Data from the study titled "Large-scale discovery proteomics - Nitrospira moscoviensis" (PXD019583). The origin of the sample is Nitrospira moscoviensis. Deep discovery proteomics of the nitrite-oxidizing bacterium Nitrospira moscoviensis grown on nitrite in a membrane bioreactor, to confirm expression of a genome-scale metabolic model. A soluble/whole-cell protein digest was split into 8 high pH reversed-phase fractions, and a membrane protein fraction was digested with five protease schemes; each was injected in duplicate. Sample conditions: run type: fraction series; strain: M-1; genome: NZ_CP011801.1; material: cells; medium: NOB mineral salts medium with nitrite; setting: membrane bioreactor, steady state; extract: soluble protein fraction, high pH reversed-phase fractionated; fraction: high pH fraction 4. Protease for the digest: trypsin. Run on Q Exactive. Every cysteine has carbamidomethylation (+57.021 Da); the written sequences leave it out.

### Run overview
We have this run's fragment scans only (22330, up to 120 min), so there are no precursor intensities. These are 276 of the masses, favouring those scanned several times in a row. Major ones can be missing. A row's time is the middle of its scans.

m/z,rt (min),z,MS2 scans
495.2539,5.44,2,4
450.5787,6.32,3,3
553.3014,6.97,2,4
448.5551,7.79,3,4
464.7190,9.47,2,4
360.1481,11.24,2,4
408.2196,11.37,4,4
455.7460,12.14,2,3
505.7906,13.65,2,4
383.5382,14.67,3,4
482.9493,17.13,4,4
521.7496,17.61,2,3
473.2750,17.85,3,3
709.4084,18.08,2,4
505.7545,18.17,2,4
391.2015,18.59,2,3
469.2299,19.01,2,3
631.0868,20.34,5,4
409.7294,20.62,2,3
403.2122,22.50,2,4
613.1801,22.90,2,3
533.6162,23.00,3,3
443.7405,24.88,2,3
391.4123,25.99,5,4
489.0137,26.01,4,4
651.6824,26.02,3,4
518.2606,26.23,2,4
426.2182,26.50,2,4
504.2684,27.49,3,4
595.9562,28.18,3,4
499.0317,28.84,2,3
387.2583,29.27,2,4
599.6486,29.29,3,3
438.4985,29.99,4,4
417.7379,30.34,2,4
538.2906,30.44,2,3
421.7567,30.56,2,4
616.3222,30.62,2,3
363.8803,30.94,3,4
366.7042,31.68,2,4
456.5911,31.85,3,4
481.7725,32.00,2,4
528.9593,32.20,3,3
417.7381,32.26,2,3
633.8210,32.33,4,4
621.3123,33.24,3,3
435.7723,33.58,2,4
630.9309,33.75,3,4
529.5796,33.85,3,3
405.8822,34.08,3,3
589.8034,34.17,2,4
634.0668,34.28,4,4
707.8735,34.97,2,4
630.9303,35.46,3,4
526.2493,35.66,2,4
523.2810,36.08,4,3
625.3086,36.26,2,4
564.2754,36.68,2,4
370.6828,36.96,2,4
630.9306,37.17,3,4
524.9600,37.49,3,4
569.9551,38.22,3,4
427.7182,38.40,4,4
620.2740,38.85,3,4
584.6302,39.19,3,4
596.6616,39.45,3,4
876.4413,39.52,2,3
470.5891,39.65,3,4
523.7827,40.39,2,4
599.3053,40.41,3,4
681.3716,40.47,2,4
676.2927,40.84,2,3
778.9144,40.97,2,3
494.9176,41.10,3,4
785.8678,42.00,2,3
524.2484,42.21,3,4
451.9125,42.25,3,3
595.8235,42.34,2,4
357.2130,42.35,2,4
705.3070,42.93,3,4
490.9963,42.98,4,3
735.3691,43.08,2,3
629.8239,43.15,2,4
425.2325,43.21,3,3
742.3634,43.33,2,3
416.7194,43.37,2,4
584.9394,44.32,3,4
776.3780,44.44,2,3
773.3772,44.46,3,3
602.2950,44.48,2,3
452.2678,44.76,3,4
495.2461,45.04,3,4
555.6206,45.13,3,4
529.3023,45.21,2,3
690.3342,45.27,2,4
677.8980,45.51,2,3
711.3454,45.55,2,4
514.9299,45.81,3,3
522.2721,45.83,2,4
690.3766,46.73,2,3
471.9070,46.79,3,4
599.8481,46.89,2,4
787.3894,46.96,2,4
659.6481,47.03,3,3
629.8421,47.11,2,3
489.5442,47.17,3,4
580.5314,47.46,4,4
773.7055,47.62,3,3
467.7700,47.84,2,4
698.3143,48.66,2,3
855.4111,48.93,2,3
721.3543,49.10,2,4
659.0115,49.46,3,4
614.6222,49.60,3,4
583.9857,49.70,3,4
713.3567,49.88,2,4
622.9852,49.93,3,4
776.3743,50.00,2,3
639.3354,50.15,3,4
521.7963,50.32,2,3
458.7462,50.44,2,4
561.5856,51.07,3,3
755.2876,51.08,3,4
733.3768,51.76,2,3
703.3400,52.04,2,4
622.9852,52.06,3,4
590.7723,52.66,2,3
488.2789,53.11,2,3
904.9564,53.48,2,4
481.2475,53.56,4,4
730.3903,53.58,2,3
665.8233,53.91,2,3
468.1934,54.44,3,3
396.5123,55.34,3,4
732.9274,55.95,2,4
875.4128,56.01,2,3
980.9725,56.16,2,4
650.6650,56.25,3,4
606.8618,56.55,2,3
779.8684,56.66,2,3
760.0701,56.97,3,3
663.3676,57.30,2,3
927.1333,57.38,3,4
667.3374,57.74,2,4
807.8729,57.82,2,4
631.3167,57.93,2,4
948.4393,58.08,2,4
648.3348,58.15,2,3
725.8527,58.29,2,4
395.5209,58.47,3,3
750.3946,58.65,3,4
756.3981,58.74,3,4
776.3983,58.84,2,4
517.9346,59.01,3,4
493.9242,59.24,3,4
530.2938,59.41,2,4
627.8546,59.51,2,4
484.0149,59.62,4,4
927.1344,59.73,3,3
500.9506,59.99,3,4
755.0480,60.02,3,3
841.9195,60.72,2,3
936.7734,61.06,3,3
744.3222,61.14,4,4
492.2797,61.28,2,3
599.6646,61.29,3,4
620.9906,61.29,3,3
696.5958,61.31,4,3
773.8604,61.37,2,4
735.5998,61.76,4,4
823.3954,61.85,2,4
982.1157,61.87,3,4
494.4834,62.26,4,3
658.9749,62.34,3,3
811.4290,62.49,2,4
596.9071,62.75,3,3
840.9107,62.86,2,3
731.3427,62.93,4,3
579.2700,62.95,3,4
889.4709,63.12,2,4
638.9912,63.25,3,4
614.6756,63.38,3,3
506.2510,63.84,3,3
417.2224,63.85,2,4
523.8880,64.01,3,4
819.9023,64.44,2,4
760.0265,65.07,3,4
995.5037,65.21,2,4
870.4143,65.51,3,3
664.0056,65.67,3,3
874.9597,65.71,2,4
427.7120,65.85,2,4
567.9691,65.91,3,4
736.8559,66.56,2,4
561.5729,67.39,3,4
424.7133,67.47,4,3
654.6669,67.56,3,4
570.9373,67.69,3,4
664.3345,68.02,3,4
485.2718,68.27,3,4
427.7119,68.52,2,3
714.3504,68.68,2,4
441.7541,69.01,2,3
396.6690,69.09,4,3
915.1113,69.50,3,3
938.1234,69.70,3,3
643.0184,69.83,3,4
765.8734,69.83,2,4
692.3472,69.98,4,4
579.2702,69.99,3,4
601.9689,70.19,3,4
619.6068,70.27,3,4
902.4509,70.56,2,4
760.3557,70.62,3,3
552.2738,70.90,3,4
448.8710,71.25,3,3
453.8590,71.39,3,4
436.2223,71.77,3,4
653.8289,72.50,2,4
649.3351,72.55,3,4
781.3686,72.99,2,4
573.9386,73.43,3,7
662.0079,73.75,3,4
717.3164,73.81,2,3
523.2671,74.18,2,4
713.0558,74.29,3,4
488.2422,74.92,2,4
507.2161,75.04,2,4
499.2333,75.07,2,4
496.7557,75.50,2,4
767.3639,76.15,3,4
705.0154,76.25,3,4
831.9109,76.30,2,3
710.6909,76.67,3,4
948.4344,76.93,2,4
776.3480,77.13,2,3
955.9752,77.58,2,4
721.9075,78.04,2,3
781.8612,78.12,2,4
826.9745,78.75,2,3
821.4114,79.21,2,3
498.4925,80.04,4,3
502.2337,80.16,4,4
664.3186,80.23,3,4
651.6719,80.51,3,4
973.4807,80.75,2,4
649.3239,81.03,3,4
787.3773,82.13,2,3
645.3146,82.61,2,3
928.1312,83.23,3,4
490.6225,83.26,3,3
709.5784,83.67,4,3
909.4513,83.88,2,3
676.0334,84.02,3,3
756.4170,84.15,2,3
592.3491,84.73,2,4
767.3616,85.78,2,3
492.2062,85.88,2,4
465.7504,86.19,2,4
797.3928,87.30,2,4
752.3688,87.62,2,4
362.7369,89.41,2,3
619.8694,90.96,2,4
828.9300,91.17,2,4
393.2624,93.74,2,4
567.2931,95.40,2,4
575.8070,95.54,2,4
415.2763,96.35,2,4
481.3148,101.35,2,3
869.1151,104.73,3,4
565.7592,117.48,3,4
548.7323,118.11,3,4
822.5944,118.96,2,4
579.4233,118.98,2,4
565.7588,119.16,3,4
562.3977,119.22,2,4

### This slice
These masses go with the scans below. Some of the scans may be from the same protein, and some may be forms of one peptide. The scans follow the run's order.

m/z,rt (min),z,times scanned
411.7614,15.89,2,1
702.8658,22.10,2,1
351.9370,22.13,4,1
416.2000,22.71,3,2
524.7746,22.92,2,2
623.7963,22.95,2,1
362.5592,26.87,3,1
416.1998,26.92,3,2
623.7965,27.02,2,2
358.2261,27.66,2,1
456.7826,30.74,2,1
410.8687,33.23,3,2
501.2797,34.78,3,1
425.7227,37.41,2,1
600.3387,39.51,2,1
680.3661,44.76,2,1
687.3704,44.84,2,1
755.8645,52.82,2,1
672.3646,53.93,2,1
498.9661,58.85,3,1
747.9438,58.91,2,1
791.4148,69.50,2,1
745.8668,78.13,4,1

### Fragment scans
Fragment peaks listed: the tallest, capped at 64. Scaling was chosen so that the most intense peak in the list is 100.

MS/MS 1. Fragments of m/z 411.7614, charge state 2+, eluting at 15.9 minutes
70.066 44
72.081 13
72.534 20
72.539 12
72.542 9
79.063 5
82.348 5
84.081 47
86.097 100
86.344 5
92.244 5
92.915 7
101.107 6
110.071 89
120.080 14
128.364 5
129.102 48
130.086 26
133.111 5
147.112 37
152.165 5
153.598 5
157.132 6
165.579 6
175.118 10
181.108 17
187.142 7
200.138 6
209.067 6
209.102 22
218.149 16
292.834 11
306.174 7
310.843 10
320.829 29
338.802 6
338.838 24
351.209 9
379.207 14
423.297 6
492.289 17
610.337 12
Peaks accounted for: 147.112 [y1], 218.149 [y2], 209.102 [b2], 379.207 [b4], 492.289 [b5], 129.102 [y1-H2O], 130.086 [y1-NH3], 200.138 [y2-H2O], 181.108 [a2], 351.209 [a4], 84.081 [imm(K-NH3)], 86.097 [imm(L/I)], 101.107 [imm(K)], 110.071 [imm(H)]
Top hit: HAGILLAK
Confidence: firm, 99%
Close rivals: n/a
Protein: Putative Phosphoribosyltransferase (NITMOv2_3934, A0A0K2GHH7)

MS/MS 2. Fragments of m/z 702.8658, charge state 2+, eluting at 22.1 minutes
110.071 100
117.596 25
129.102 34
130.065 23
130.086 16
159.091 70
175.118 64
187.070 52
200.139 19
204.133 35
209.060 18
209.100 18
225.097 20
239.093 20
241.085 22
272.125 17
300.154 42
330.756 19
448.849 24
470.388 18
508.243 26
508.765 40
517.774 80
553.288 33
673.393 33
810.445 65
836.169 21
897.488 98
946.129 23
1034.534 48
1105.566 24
Peaks accounted for: 175.118 [y1], 673.393 [y6], 810.445 [y7], 897.488 [y8], 1034.534 [y9], 517.774 [y9^2], 1105.566 [y10], 553.288 [y10^2], 187.070 [b2], 300.154 [b3], 508.243 [b5], 508.765 [y9-H2O^2], 209.100 [internal AH], 225.097 [internal HS], 110.071 [imm(H)]
Top hit: DALAHSHNLATVR
Confidence: firm, 99%
Close rivals: n/a
Protein: Penicillin-binding protein 1A (mrcA, A0A0K2GID9)

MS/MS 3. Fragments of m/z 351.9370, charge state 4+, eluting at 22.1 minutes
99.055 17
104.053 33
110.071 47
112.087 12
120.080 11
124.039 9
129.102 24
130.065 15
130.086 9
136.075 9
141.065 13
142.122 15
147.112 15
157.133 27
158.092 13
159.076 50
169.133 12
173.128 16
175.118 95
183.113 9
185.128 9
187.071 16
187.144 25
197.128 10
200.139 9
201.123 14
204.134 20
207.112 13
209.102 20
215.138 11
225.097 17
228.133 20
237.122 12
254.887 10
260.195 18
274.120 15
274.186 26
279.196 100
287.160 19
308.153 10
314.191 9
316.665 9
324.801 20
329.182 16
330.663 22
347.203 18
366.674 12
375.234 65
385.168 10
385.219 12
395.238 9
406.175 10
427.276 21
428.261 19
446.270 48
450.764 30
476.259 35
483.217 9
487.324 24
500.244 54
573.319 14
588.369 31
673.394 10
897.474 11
The same neutral mass as scan 2, in a different charge state and at about the same time. Recurring here: that scan's b2, y1 and y6.
Peaks accounted for: 175.118 [y1], 274.186 [y2], 375.234 [y3], 446.270 [y4], 673.394 [y6], 187.071 [b2], 366.674 [b7^2], 158.092 [y1-NH3], 428.261 [y4-H2O], 159.076 [a2], 110.071 [imm(H)], 112.087 [imm(R-NH3)]
Top hit: DALAHSHNLATVR
Confidence: firm, 99%
Close rivals: n/a
Protein: Penicillin-binding protein 1A (mrcA, A0A0K2GID9)

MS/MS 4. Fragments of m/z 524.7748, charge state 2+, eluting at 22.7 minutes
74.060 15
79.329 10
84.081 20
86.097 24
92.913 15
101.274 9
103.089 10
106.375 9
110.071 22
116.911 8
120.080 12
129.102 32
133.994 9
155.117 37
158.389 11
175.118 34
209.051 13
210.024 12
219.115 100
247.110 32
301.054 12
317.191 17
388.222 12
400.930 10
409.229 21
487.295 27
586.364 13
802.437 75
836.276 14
Peaks accounted for: 175.118 [y1], 317.191 [y3], 487.295 [y5], 586.364 [y6], 802.437 [y8], 247.110 [b2], 219.115 [a2]
Top hit: M[+15.9949]VSEVVAAAR
Confidence: firm, 99%
Close rivals: n/a
Protein: 2-C-methyl-D-erythritol 4-phosphate cytidylyltransferase (ispD, A0A0K2GGX3)

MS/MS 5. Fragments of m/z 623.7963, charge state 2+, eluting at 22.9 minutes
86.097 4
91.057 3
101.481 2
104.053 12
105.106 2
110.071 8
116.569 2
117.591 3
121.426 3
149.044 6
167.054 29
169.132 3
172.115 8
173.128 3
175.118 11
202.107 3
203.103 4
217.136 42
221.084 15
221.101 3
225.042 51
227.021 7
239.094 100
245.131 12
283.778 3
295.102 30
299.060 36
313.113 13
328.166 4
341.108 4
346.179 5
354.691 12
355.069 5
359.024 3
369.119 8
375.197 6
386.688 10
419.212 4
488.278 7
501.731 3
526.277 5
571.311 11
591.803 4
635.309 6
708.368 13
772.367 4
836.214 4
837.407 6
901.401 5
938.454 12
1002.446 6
Peaks accounted for: 175.118 [y1], 375.197 [y3], 488.278 [y4], 635.309 [y5], 772.367 [y6], 386.688 [y6^2], 901.401 [y7], 1002.446 [y8], 501.731 [y8^2], 245.131 [b2], 346.179 [b3], 571.311 [y5-CH4SO], 708.368 [y6-CH4SO], 354.691 [y6-CH4SO^2], 837.407 [y7-CH4SO], 938.454 [y8-CH4SO], 328.166 [b3-H2O], 217.136 [a2], 86.097 [imm(L/I)], 104.053 [imm(M)], 110.071 [imm(H)]
Top hit: MLTEHM[+15.9949]IAER
Confidence: firm, 99%
Close rivals: n/a
Protein: DUF465 domain-containing protein (NITMOv2_1470, A0A0K2GBD3)

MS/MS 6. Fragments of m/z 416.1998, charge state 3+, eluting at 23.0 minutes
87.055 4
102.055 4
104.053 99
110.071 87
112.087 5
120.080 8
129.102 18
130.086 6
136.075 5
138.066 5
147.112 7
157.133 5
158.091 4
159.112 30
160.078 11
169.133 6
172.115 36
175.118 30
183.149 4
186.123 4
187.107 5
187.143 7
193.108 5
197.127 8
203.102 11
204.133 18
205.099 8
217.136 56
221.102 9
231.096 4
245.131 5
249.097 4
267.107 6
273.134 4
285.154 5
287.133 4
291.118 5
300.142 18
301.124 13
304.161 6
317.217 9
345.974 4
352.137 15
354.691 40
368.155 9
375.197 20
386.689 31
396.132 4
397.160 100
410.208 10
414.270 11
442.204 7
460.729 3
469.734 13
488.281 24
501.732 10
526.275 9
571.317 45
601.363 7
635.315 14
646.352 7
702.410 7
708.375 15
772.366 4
The same neutral mass as scan 5, at another charge and at about the same time. The peaks in common include scan 5's b2, y1, y3, y4, y5, y6, y6^2 and y8^2.
Peaks accounted for: 175.118 [y1], 304.161 [y2], 375.197 [y3], 488.281 [y4], 635.315 [y5], 772.366 [y6], 386.689 [y6^2], 501.732 [y8^2], 245.131 [b2], 158.091 [y1-NH3], 287.133 [y2-NH3], 571.317 [y5-CH4SO], 708.375 [y6-CH4SO], 354.691 [y6-CH4SO^2], 442.204 [y7-H2O^2], 469.734 [y8-CH4SO^2], 217.136 [a2], 203.102 [internal TE-CO], 231.096 [internal TE], 249.097 [internal EH-H2O], 267.107 [internal EH], 368.155 [internal TEH], 102.055 [imm(E)], 104.053 [imm(M)], 110.071 [imm(H)], 112.087 [imm(R-NH3)]
Top hit: MLTEHM[+15.9949]IAER
Confidence: firm, 99%
Close rivals: n/a
Protein: DUF465 domain-containing protein (NITMOv2_1470, A0A0K2GBD3)

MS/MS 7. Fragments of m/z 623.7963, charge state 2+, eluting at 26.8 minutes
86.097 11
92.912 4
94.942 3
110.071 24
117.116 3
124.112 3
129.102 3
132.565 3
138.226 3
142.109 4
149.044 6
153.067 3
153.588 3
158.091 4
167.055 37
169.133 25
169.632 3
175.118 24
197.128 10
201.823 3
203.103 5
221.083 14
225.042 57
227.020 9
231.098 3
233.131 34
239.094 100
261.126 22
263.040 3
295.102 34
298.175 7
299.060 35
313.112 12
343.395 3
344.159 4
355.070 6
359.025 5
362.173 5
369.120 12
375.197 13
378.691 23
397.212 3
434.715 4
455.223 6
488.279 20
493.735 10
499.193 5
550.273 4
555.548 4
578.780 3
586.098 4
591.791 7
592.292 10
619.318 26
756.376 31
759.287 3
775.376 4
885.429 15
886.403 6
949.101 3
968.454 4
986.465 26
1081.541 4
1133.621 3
The same precursor as scan 5, but 4 min later. A modification may sit on another residue here, which would move the fragments between the two sites. Recurring here: that scan's y1, y3 and y4.
Peaks accounted for: 175.118 [y1], 375.197 [y3], 488.279 [y4], 619.318 [y5], 756.376 [y6], 378.691 [y6^2], 885.429 [y7], 986.465 [y8], 493.735 [y8^2], 550.273 [y9^2], 261.126 [b2], 362.173 [b3], 158.091 [y1-NH3], 968.454 [y8-H2O], 1081.541 [y9-H2O], 197.128 [b2-CH4SO], 298.175 [b3-CH4SO], 344.159 [b3-H2O], 233.131 [a2], 499.193 [internal TEHM], 86.097 [imm(L/I)], 110.071 [imm(H)]
Top hit: M[+15.9949]LTEHMIAER
Confidence: firm, 99%
Close rivals: n/a
Protein: DUF465 domain-containing protein (NITMOv2_1470, A0A0K2GBD3)

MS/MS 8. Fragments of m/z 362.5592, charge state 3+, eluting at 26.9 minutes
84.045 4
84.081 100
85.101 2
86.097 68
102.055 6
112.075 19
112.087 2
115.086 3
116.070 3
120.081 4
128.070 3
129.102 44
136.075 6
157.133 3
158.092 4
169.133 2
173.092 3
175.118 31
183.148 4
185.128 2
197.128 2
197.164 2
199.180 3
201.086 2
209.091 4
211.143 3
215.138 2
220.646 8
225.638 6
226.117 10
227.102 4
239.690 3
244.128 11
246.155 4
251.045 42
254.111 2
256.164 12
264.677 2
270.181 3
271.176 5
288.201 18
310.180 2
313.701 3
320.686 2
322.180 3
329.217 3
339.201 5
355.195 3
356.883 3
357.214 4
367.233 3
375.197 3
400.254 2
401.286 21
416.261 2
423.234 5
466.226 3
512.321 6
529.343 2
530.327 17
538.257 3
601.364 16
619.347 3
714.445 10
Peaks accounted for: 175.118 [y1], 288.201 [y2], 401.286 [y3], 530.327 [y4], 601.364 [y5], 714.445 [y6], 244.128 [b2], 158.092 [y1-NH3], 271.176 [y2-NH3], 512.321 [y4-H2O], 226.117 [b2-H2O], 227.102 [b2-NH3], 355.195 [b3-NH3], 356.883 [p-NH3^3], 357.214 [internal DKL], 84.045 [imm(E-H2O)], 84.081 [imm(K-NH3)], 86.097 [imm(L/I)], 102.055 [imm(E)], 112.087 [imm(R-NH3)]
Top hit: KDKLAELIR
Confidence: firm, 99%
Close rivals: n/a
Protein: DUF465 domain-containing protein (NITMOv2_1470, A0A0K2GBD3)

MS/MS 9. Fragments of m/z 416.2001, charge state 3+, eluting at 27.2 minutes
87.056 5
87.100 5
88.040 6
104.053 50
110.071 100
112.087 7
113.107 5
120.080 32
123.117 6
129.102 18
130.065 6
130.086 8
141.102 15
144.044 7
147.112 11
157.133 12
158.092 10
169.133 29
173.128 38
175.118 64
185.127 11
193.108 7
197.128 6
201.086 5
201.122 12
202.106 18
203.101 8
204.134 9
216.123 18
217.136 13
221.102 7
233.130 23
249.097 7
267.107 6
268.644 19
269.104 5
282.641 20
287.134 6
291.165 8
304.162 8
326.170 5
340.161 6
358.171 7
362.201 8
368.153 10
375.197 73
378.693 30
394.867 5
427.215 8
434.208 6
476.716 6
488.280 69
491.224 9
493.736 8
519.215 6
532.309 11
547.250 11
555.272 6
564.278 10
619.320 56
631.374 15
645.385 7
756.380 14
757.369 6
Same neutral mass as scan 5, at another charge, but 4 min later. A modification may sit on another residue here, which would move the fragments between the two sites. Recurring here: that scan's y1, y3 and y4.
Peaks accounted for: 175.118 [y1], 304.162 [y2], 375.197 [y3], 488.280 [y4], 619.320 [y5], 756.380 [y6], 378.693 [y6^2], 493.736 [y8^2], 158.092 [y1-NH3], 287.134 [y2-NH3], 358.171 [y3-NH3], 434.208 [y7-H2O^2], 197.128 [b2-CH4SO], 427.215 [b4-CH4SO], 564.278 [b5-CH4SO], 233.130 [a2], 394.867 [p-CH4SO^3], 157.133 [internal IA-CO], 185.127 [internal IA], 201.086 [internal AE], 249.097 [internal EH-H2O], 267.107 [internal EH], 269.104 [internal HM], 368.153 [internal TEH], 104.053 [imm(M)], 110.071 [imm(H)], 112.087 [imm(R-NH3)]
Top hit: M[+15.9949]LTEHMIAER
Confidence: firm, 99%
Close rivals: n/a
Protein: DUF465 domain-containing protein (NITMOv2_1470, A0A0K2GBD3)

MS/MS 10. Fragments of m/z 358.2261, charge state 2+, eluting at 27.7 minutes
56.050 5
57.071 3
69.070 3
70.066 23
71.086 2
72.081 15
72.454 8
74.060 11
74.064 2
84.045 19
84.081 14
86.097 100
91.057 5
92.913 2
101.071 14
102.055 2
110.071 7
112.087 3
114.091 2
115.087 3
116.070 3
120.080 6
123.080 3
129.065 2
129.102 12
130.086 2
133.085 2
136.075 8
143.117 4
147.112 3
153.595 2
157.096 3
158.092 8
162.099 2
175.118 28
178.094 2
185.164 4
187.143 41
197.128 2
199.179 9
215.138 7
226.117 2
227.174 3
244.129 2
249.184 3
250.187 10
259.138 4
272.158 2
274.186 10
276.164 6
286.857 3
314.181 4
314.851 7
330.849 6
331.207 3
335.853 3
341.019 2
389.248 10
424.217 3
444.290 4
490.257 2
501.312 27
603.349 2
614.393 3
Peaks accounted for: 175.118 [y1], 274.186 [y2], 331.207 [y3], 444.290 [y4], 501.312 [y5], 614.393 [y6], 215.138 [b2], 272.158 [b3], 158.092 [y1-NH3], 314.181 [y3-NH3], 197.128 [b2-H2O], 74.060 [a1], 187.143 [a2], 129.102 [internal GV-CO], 157.096 [internal GV], 72.081 [imm(V)], 86.097 [imm(L/I)], 112.087 [imm(R-NH3)]
Top hit: TLGLGVR
Confidence: firm, 99%
Close rivals: n/a
Protein: ABC transporter, permease component, putative Fe3+ transport system (NITMOv2_0914, A0A0K2G8R3)

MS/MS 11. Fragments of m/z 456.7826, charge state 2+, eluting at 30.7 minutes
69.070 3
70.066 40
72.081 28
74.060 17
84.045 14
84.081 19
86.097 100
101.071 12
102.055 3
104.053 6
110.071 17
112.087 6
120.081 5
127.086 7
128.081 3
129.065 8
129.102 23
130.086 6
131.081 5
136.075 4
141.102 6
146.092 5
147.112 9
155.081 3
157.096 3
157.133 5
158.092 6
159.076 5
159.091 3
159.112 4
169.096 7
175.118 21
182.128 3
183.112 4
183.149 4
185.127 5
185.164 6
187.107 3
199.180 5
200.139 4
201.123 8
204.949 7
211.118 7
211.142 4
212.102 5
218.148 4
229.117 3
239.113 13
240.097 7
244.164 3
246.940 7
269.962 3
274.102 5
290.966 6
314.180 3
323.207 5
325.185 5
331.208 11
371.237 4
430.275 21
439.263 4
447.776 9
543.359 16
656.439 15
Peaks accounted for: 175.118 [y1], 331.208 [y3], 430.275 [y4], 543.359 [y5], 656.439 [y6], 158.092 [y1-NH3], 314.180 [y3-NH3], 239.113 [b2-H2O], 240.097 [b2-NH3], 101.071 [a1], 447.776 [p-H2O^2], 129.102 [internal VG-CO], 157.096 [internal VG], 72.081 [imm(V)], 84.045 [imm(Q-NH3)], 86.097 [imm(L/I)], 112.087 [imm(R-NH3)]
Top hit: QQIIVGVR
Confidence: firm, 99%
Close rivals: n/a
Protein: Putative Outer membrane efflux protein (NITMOv2_3577, A0A0K2GGL0)

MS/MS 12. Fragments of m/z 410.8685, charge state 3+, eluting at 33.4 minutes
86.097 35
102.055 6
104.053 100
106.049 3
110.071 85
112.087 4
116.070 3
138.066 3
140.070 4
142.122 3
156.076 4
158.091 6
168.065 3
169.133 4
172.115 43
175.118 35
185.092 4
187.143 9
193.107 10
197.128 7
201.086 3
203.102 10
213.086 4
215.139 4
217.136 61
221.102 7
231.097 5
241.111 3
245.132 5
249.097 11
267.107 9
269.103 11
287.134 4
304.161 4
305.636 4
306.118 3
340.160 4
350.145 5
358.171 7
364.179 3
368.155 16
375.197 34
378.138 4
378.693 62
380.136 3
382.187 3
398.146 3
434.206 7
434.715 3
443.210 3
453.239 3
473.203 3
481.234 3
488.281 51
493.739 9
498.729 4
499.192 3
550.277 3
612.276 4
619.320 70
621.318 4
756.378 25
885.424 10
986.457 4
Compared with scan 6, the neutral mass is about 15.99 Da lighter. Shared peaks include scan 6's b2, y1, y2, y3 and y4. Shifted by that mass, divided by the ion's charge: scan 6's y5 to 619.320, y6 to 756.378, y6^2 to 378.693, y8^2 to 493.739.
Peaks accounted for: 175.118 [y1], 304.161 [y2], 375.197 [y3], 488.281 [y4], 619.320 [y5], 756.378 [y6], 378.693 [y6^2], 885.424 [y7], 443.210 [y7^2], 986.457 [y8], 493.739 [y8^2], 550.277 [y9^2], 245.132 [b2], 612.276 [b5], 158.091 [y1-NH3], 287.134 [y2-NH3], 358.171 [y3-NH3], 434.206 [y7-H2O^2], 217.136 [a2], 187.143 [internal LT-CO], 197.128 [internal LT-H2O], 201.086 [internal AE], 203.102 [internal TE-CO], 213.086 [internal TE-H2O], 215.139 [internal LT], 231.097 [internal TE], 241.111 [internal HM-CO], 249.097 [internal EH-H2O], 267.107 [internal EH], 269.103 [internal HM], 350.145 [internal TEH-H2O], 368.155 [internal TEH], 380.136 [internal EHM-H2O], 382.187 [internal HMI], 398.146 [internal EHM], 499.192 [internal TEHM], 86.097 [imm(L/I)], 102.055 [imm(E)], 104.053 [imm(M)], 110.071 [imm(H)], 112.087 [imm(R-NH3)]
Top hit: MLTEHMIAER
Confidence: firm, 99%
Close rivals: n/a
Protein: DUF465 domain-containing protein (NITMOv2_1470, A0A0K2GBD3)

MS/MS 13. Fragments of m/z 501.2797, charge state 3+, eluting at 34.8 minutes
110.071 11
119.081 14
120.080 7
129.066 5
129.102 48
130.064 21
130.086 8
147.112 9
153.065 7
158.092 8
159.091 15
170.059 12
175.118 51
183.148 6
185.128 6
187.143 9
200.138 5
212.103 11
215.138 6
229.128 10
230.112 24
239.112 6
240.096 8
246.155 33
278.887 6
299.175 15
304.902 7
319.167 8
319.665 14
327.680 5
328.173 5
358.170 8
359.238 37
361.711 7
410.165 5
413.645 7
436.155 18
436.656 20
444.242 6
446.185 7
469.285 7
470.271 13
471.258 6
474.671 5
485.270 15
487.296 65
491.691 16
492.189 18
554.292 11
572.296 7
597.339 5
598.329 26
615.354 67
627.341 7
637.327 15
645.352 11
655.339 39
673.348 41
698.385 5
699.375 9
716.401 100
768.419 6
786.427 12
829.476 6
Peaks accounted for: 175.118 [y1], 246.155 [y2], 359.238 [y3], 487.296 [y4], 615.354 [y5], 716.401 [y6], 485.270 [b5], 572.296 [b6], 673.348 [b7], 786.427 [b8], 444.242 [b9^2], 158.092 [y1-NH3], 229.128 [y2-NH3], 469.285 [y4-H2O], 470.271 [y4-NH3], 598.329 [y5-NH3], 698.385 [y6-H2O], 699.375 [y6-NH3], 554.292 [b6-H2O], 655.339 [b7-H2O], 328.173 [b7-H2O^2], 768.419 [b8-H2O], 645.352 [a7], 129.066 [internal GA], 185.128 [internal LA], 187.143 [internal TI-CO], 212.103 [internal TQ-H2O], 215.138 [internal TI], 230.112 [internal TQ], 358.170 [internal TQQ]
Top hit: KVEGASTITQQLAR
Confidence: firm, 99%
Close rivals: n/a
Protein: Penicillin-binding protein 1A (mrcA, A0A0K2GID9)

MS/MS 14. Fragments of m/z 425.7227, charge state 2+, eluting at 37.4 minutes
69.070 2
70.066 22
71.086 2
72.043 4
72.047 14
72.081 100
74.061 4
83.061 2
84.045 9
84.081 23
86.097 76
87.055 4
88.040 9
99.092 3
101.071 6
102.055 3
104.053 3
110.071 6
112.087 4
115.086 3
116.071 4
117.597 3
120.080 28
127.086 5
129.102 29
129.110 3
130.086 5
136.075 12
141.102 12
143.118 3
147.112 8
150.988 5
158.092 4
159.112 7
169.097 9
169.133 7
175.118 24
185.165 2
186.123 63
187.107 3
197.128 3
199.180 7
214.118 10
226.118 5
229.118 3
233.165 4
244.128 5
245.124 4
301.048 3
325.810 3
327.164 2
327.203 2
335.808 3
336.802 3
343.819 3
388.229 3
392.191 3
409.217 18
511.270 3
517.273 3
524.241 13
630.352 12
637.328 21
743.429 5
Peaks accounted for: 175.118 [y1], 409.217 [y3], 524.241 [y4], 637.328 [y5], 214.118 [b2], 327.203 [b3], 158.092 [y1-NH3], 245.124 [y2-NH3], 392.191 [y3-NH3], 87.055 [a1], 186.123 [a2], 229.118 [internal ID], 72.081 [imm(V)], 86.097 [imm(L/I)], 88.040 [imm(D)], 112.087 [imm(R-NH3)], 120.080 [imm(F)]
Top hit: NVIDFSR
Confidence: good, 95%
Close rivals: n/a
Protein: Penicillin-binding protein 1A (mrcA, A0A0K2GID9)

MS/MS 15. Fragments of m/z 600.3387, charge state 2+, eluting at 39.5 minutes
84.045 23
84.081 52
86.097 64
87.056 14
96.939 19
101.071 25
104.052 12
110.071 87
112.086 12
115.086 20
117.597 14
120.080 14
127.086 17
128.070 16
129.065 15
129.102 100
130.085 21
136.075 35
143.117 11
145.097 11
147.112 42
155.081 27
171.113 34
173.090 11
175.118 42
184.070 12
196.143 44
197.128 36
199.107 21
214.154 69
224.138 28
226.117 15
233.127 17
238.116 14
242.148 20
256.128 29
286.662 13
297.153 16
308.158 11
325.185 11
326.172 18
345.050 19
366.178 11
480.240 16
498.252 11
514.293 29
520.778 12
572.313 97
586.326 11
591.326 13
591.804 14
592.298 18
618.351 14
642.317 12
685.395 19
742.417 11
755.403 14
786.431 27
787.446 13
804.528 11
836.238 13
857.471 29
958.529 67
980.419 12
Peaks accounted for: 175.118 [y1], 572.313 [y6], 286.662 [y6^2], 685.395 [y7], 786.431 [y8], 857.471 [y9], 958.529 [y10], 242.148 [b2], 224.138 [b2-H2O], 325.185 [b3-H2O], 326.172 [b3-NH3], 498.252 [b5-NH3], 101.071 [a1], 214.154 [a2], 591.326 [p-H2O^2], 84.045 [imm(Q-NH3)], 86.097 [imm(L/I)], 112.086 [imm(R-NH3)]
Top hit: QITATLPTAAGR
Confidence: firm, 99%
Close rivals: n/a
Protein: Ribulose bisphosphate carboxylase-like protein (RuBisCO type IV-like protein) (rlp, A0A0K2G8H0)

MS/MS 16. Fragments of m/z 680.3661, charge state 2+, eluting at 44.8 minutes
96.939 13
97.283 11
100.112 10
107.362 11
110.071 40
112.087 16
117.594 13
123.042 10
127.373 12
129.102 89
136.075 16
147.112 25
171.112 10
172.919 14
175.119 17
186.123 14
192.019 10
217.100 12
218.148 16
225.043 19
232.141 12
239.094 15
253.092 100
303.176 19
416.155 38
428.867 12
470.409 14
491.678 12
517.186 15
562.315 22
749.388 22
Peaks accounted for: 147.112 [y1], 218.148 [y2], 562.315 [y6], 253.092 [b2], 416.155 [b3], 129.102 [y1-H2O], 110.071 [imm(H)], 136.075 [imm(Y)]
Top hit: DHYAVLVGSVTAK
Confidence: good, 90%
Close rivals: n/a
Protein: Penicillin-binding protein 1A (mrcA, A0A0K2GID9)

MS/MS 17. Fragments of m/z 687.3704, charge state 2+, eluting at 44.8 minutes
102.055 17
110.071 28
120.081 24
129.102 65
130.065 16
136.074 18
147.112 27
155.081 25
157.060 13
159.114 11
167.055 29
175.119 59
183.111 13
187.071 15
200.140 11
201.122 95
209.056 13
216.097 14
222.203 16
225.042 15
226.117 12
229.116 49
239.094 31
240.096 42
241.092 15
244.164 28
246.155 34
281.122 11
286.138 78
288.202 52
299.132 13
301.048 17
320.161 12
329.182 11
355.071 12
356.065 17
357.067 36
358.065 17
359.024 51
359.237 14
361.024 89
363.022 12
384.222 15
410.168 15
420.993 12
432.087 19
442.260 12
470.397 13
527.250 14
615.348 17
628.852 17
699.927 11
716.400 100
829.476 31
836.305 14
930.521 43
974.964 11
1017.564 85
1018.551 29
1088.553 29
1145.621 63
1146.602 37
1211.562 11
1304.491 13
Compared with scan 13, the neutral mass is about 128.09 Da lighter. Recurring here: scan 13's y1, y2, y3, y5 and y6.
Peaks accounted for: 175.119 [y1], 246.155 [y2], 359.237 [y3], 615.348 [y5], 716.400 [y6], 829.476 [y7], 930.521 [y8], 1017.564 [y9], 1145.621 [y11], 229.116 [b2], 286.138 [b3], 201.122 [a2], 216.097 [internal GAS], 102.055 [imm(E)]
Top hit: VEGASTITQQLAR
Confidence: firm, 99%
Close rivals: n/a
Protein: Penicillin-binding protein 1A (mrcA, A0A0K2GID9)

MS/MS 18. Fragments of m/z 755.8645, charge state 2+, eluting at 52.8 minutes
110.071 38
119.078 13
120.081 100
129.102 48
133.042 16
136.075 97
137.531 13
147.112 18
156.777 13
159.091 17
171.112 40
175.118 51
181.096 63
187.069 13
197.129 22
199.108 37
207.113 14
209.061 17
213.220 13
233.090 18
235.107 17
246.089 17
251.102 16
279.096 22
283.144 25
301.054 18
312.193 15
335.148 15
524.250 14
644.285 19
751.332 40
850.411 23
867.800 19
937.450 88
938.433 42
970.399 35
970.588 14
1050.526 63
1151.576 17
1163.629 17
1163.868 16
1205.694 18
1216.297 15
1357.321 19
Peaks accounted for: 175.118 [y1], 850.411 [y7], 937.450 [y8], 1050.526 [y9], 1151.576 [y10], 235.107 [a2], 312.193 [internal PTL], 120.081 [imm(F)], 136.075 [imm(Y)]
Top hit: FDPTLSVNGQYNR
Confidence: good, 90%
Close rivals: n/a
Protein: Putative Outer membrane efflux protein (NITMOv2_3577, A0A0K2GGL0)

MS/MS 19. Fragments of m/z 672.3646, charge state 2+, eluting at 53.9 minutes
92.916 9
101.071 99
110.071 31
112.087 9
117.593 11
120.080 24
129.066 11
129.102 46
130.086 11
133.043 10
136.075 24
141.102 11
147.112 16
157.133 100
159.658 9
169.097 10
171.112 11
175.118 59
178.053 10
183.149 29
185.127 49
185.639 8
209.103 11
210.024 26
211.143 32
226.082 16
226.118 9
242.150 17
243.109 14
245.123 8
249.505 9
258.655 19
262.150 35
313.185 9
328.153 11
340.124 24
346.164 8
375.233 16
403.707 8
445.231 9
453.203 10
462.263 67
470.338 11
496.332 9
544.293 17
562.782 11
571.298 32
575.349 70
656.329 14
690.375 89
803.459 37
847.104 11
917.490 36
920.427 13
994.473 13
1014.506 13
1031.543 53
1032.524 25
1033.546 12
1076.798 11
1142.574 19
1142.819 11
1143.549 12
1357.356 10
Peaks accounted for: 175.118 [y1], 262.150 [y2], 375.233 [y3], 462.263 [y4], 575.349 [y5], 690.375 [y6], 803.459 [y7], 1031.543 [y9], 185.127 [b2], 313.185 [b3], 245.123 [y2-NH3], 1142.574 [y10-NH3], 571.298 [y10-H2O^2], 157.133 [a2], 242.150 [internal LQ], 243.109 [internal QN], 101.071 [imm(Q)], 112.087 [imm(R-NH3)]
Top hit: ALQNNLDISISR
Confidence: firm, 99%
Close rivals: n/a
Protein: Putative Outer membrane efflux protein (NITMOv2_3577, A0A0K2GGL0)

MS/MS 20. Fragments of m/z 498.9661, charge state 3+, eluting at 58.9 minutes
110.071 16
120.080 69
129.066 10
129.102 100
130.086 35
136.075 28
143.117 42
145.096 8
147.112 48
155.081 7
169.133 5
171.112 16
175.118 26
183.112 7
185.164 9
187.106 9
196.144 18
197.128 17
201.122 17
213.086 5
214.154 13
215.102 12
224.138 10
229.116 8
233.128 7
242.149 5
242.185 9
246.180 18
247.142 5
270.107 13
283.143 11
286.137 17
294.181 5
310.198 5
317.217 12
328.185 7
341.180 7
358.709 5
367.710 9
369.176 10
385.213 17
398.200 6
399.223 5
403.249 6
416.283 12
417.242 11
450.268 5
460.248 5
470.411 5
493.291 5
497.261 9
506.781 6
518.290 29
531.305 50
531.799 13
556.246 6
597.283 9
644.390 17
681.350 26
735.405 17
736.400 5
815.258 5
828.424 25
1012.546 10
Peaks accounted for: 147.112 [y1], 246.180 [y2], 317.217 [y3], 416.283 [y4], 531.305 [y5], 644.390 [y6], 1012.546 [y10], 506.781 [y10^2], 242.149 [b2], 129.102 [y1-H2O], 130.086 [y1-NH3], 224.138 [b2-H2O], 310.198 [b6-H2O^2], 735.405 [b7-NH3], 367.710 [b7-H2O^2], 417.242 [b8-H2O^2], 531.799 [b10-NH3^2], 214.154 [a2], 493.291 [p-NH3^3], 270.107 [internal PGD], 286.137 [internal DVA], 328.185 [internal DVI], 369.176 [internal PGDV], 398.200 [internal KPGD], 399.223 [internal IDVA], 597.283 [internal PGDVID]
Top hit: QILKPGDVIDVAVK
Confidence: firm, 99%
Close rivals: n/a
Protein: Penicillin-binding protein 1A (mrcA, A0A0K2GID9)

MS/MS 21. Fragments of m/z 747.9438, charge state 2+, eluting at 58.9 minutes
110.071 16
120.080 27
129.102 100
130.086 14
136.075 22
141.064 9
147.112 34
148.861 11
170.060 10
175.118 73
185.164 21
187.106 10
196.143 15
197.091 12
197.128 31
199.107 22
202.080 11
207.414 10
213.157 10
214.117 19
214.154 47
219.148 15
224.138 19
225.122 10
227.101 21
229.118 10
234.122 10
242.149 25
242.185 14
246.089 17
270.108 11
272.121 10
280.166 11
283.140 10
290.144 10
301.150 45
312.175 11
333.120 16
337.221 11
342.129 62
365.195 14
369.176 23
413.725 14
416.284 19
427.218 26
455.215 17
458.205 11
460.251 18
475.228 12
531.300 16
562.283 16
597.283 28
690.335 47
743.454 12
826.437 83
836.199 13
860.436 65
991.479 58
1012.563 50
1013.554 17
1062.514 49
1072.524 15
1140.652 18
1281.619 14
The same neutral mass as scan 20, at another charge and at about the same time. The peaks in common include that scan's b2, y1, y4 and y10.
Peaks accounted for: 147.112 [y1], 416.284 [y4], 743.454 [y7], 1012.563 [y10], 1140.652 [y11], 242.149 [b2], 129.102 [y1-H2O], 130.086 [y1-NH3], 224.138 [b2-H2O], 225.122 [b2-NH3], 337.221 [b3-H2O], 531.300 [b10-H2O^2], 214.154 [a2]
Top hit: QILKPGDVIDVAVK
Confidence: good, 90%
Close rivals: n/a
Protein: Penicillin-binding protein 1A (mrcA, A0A0K2GID9)
Likely also present: VSNMAMGITEAVDR/2 at m/z 747.35, with 175.118 [y1], 187.106 [b2], 290.144 [y2], 301.150 [b3], 460.251 [y4], 690.335 [y6], 991.479 [y9], 1062.514 [y10]

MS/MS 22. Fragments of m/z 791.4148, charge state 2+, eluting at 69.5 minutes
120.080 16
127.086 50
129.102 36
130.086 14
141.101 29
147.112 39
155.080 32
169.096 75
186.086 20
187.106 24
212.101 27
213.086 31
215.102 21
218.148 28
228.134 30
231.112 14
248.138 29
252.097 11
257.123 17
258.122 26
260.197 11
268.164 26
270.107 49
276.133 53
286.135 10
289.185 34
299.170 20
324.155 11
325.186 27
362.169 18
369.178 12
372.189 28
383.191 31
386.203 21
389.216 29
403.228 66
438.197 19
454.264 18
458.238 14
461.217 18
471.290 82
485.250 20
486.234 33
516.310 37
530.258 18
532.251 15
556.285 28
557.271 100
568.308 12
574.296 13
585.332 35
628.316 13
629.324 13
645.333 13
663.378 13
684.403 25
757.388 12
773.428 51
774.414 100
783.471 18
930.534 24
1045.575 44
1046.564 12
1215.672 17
Peaks accounted for: 147.112 [y1], 260.197 [y2], 471.290 [y4], 585.332 [y5], 684.403 [y6], 783.471 [y7], 930.534 [y8], 1045.575 [y9], 1215.672 [y11], 155.080 [b2], 270.107 [b3], 438.197 [b5], 129.102 [y1-H2O], 130.086 [y1-NH3], 454.264 [y4-NH3], 568.308 [y5-NH3], 252.097 [b3-H2O], 127.086 [a2], 268.164 [internal PAV], 325.186 [internal PNL], 362.169 [internal VDF], 383.191 [internal DPAV], 530.258 [internal PAVDF], 629.324 [internal PAVDFV], 120.080 [imm(F)]
Top hit: GPDPAVDFVVNPNLK
Confidence: firm, 99%
Close rivals: n/a
Protein: Penicillin-binding protein 1A (mrcA, A0A0K2GID9)

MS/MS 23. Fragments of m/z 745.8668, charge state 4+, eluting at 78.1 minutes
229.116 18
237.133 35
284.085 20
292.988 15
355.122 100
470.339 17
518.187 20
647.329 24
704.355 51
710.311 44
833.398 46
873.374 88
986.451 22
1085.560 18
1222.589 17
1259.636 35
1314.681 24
Peaks accounted for: 647.329 [y6], 704.355 [y7], 833.398 [y8], 1314.681 [y13], 237.133 [b2], 710.311 [b7], 873.374 [b8], 986.451 [b9], 229.116 [internal VE]
Top hit: VHATDDAYLVEWAGHPVSVVEGSGENIK selected as M+1
Confidence: good, 90%
Close rivals: n/a
Protein: 2-C-methyl-D-erythritol 4-phosphate cytidylyltransferase (ispD, A0A0K2GGX3)

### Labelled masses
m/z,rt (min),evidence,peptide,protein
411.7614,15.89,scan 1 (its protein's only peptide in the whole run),HAGILLAK,Putative Phosphoribosyltransferase (A0A0K2GHH7) (rests on one peptide)
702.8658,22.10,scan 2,DALAHSHNLATVR,mrcA
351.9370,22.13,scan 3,DALAHSHNLATVR,mrcA
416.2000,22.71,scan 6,MLTEHM[+15.9949]IAER,DUF465 domain-containing protein (A0A0K2GBD3)
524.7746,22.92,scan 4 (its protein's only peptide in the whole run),M[+15.9949]VSEVVAAAR,ispD (rests on one peptide)
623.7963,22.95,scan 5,MLTEHM[+15.9949]IAER,DUF465 domain-containing protein (A0A0K2GBD3)
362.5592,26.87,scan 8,KDKLAELIR,DUF465 domain-containing protein (A0A0K2GBD3)
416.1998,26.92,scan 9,M[+15.9949]LTEHMIAER,DUF465 domain-containing protein (A0A0K2GBD3)
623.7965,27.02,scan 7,M[+15.9949]LTEHMIAER,DUF465 domain-containing protein (A0A0K2GBD3)
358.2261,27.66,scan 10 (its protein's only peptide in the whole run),TLGLGVR,"ABC transporter, permease component, putative Fe3+ transport system (A0A0K2G8R3) (rests on one peptide)"
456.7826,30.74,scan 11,QQIIVGVR,Putative Outer membrane efflux protein (A0A0K2GGL0)
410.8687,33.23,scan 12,MLTEHMIAER,DUF465 domain-containing protein (A0A0K2GBD3)
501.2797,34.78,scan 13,KVEGASTITQQLAR,mrcA
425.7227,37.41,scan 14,NVIDFSR,mrcA
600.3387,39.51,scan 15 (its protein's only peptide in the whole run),QITATLPTAAGR,rlp (rests on one peptide)
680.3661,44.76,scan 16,DHYAVLVGSVTAK,mrcA
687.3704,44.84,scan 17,VEGASTITQQLAR,mrcA
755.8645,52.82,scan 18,FDPTLSVNGQYNR,Putative Outer membrane efflux protein (A0A0K2GGL0)
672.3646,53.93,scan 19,ALQNNLDISISR,Putative Outer membrane efflux protein (A0A0K2GGL0)
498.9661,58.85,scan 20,QILKPGDVIDVAVK,mrcA
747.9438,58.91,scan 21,QILKPGDVIDVAVK,mrcA
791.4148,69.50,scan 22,GPDPAVDFVVNPNLK,mrcA
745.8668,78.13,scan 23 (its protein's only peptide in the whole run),VHATDDAYLVEWAGHPVSVVEGSGENIK selected as M+1,ispD (rests on one peptide)

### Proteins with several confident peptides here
- Scans 2, 3, 13, 14, 16, 17, 20, 21 and 22: 7 peptides of Penicillin-binding protein 1A (mrcA, A0A0K2GID9). These scans cover residues 132-145, 373-385, 400-428, 539-551 and 560-566 of its 800 residues.
- Scans 4 and 23: 2 peptides of 2-C-methyl-D-erythritol 4-phosphate cytidylyltransferase (ispD, A0A0K2GGX3). These scans cover residues 101-110 and 169-196 of its 218 residues.
- Scans 5, 6, 7, 8, 9 and 12: 2 peptides of DUF465 domain-containing protein (NITMOv2_1470, A0A0K2GBD3). These scans cover residues 1-10 and 60-68 of its 80 residues.
- Scans 11, 18 and 19: 3 peptides of Putative Outer membrane efflux protein (NITMOv2_3577, A0A0K2GGL0). These scans cover residues 54-65, 82-94 and 425-432 of its 520 residues.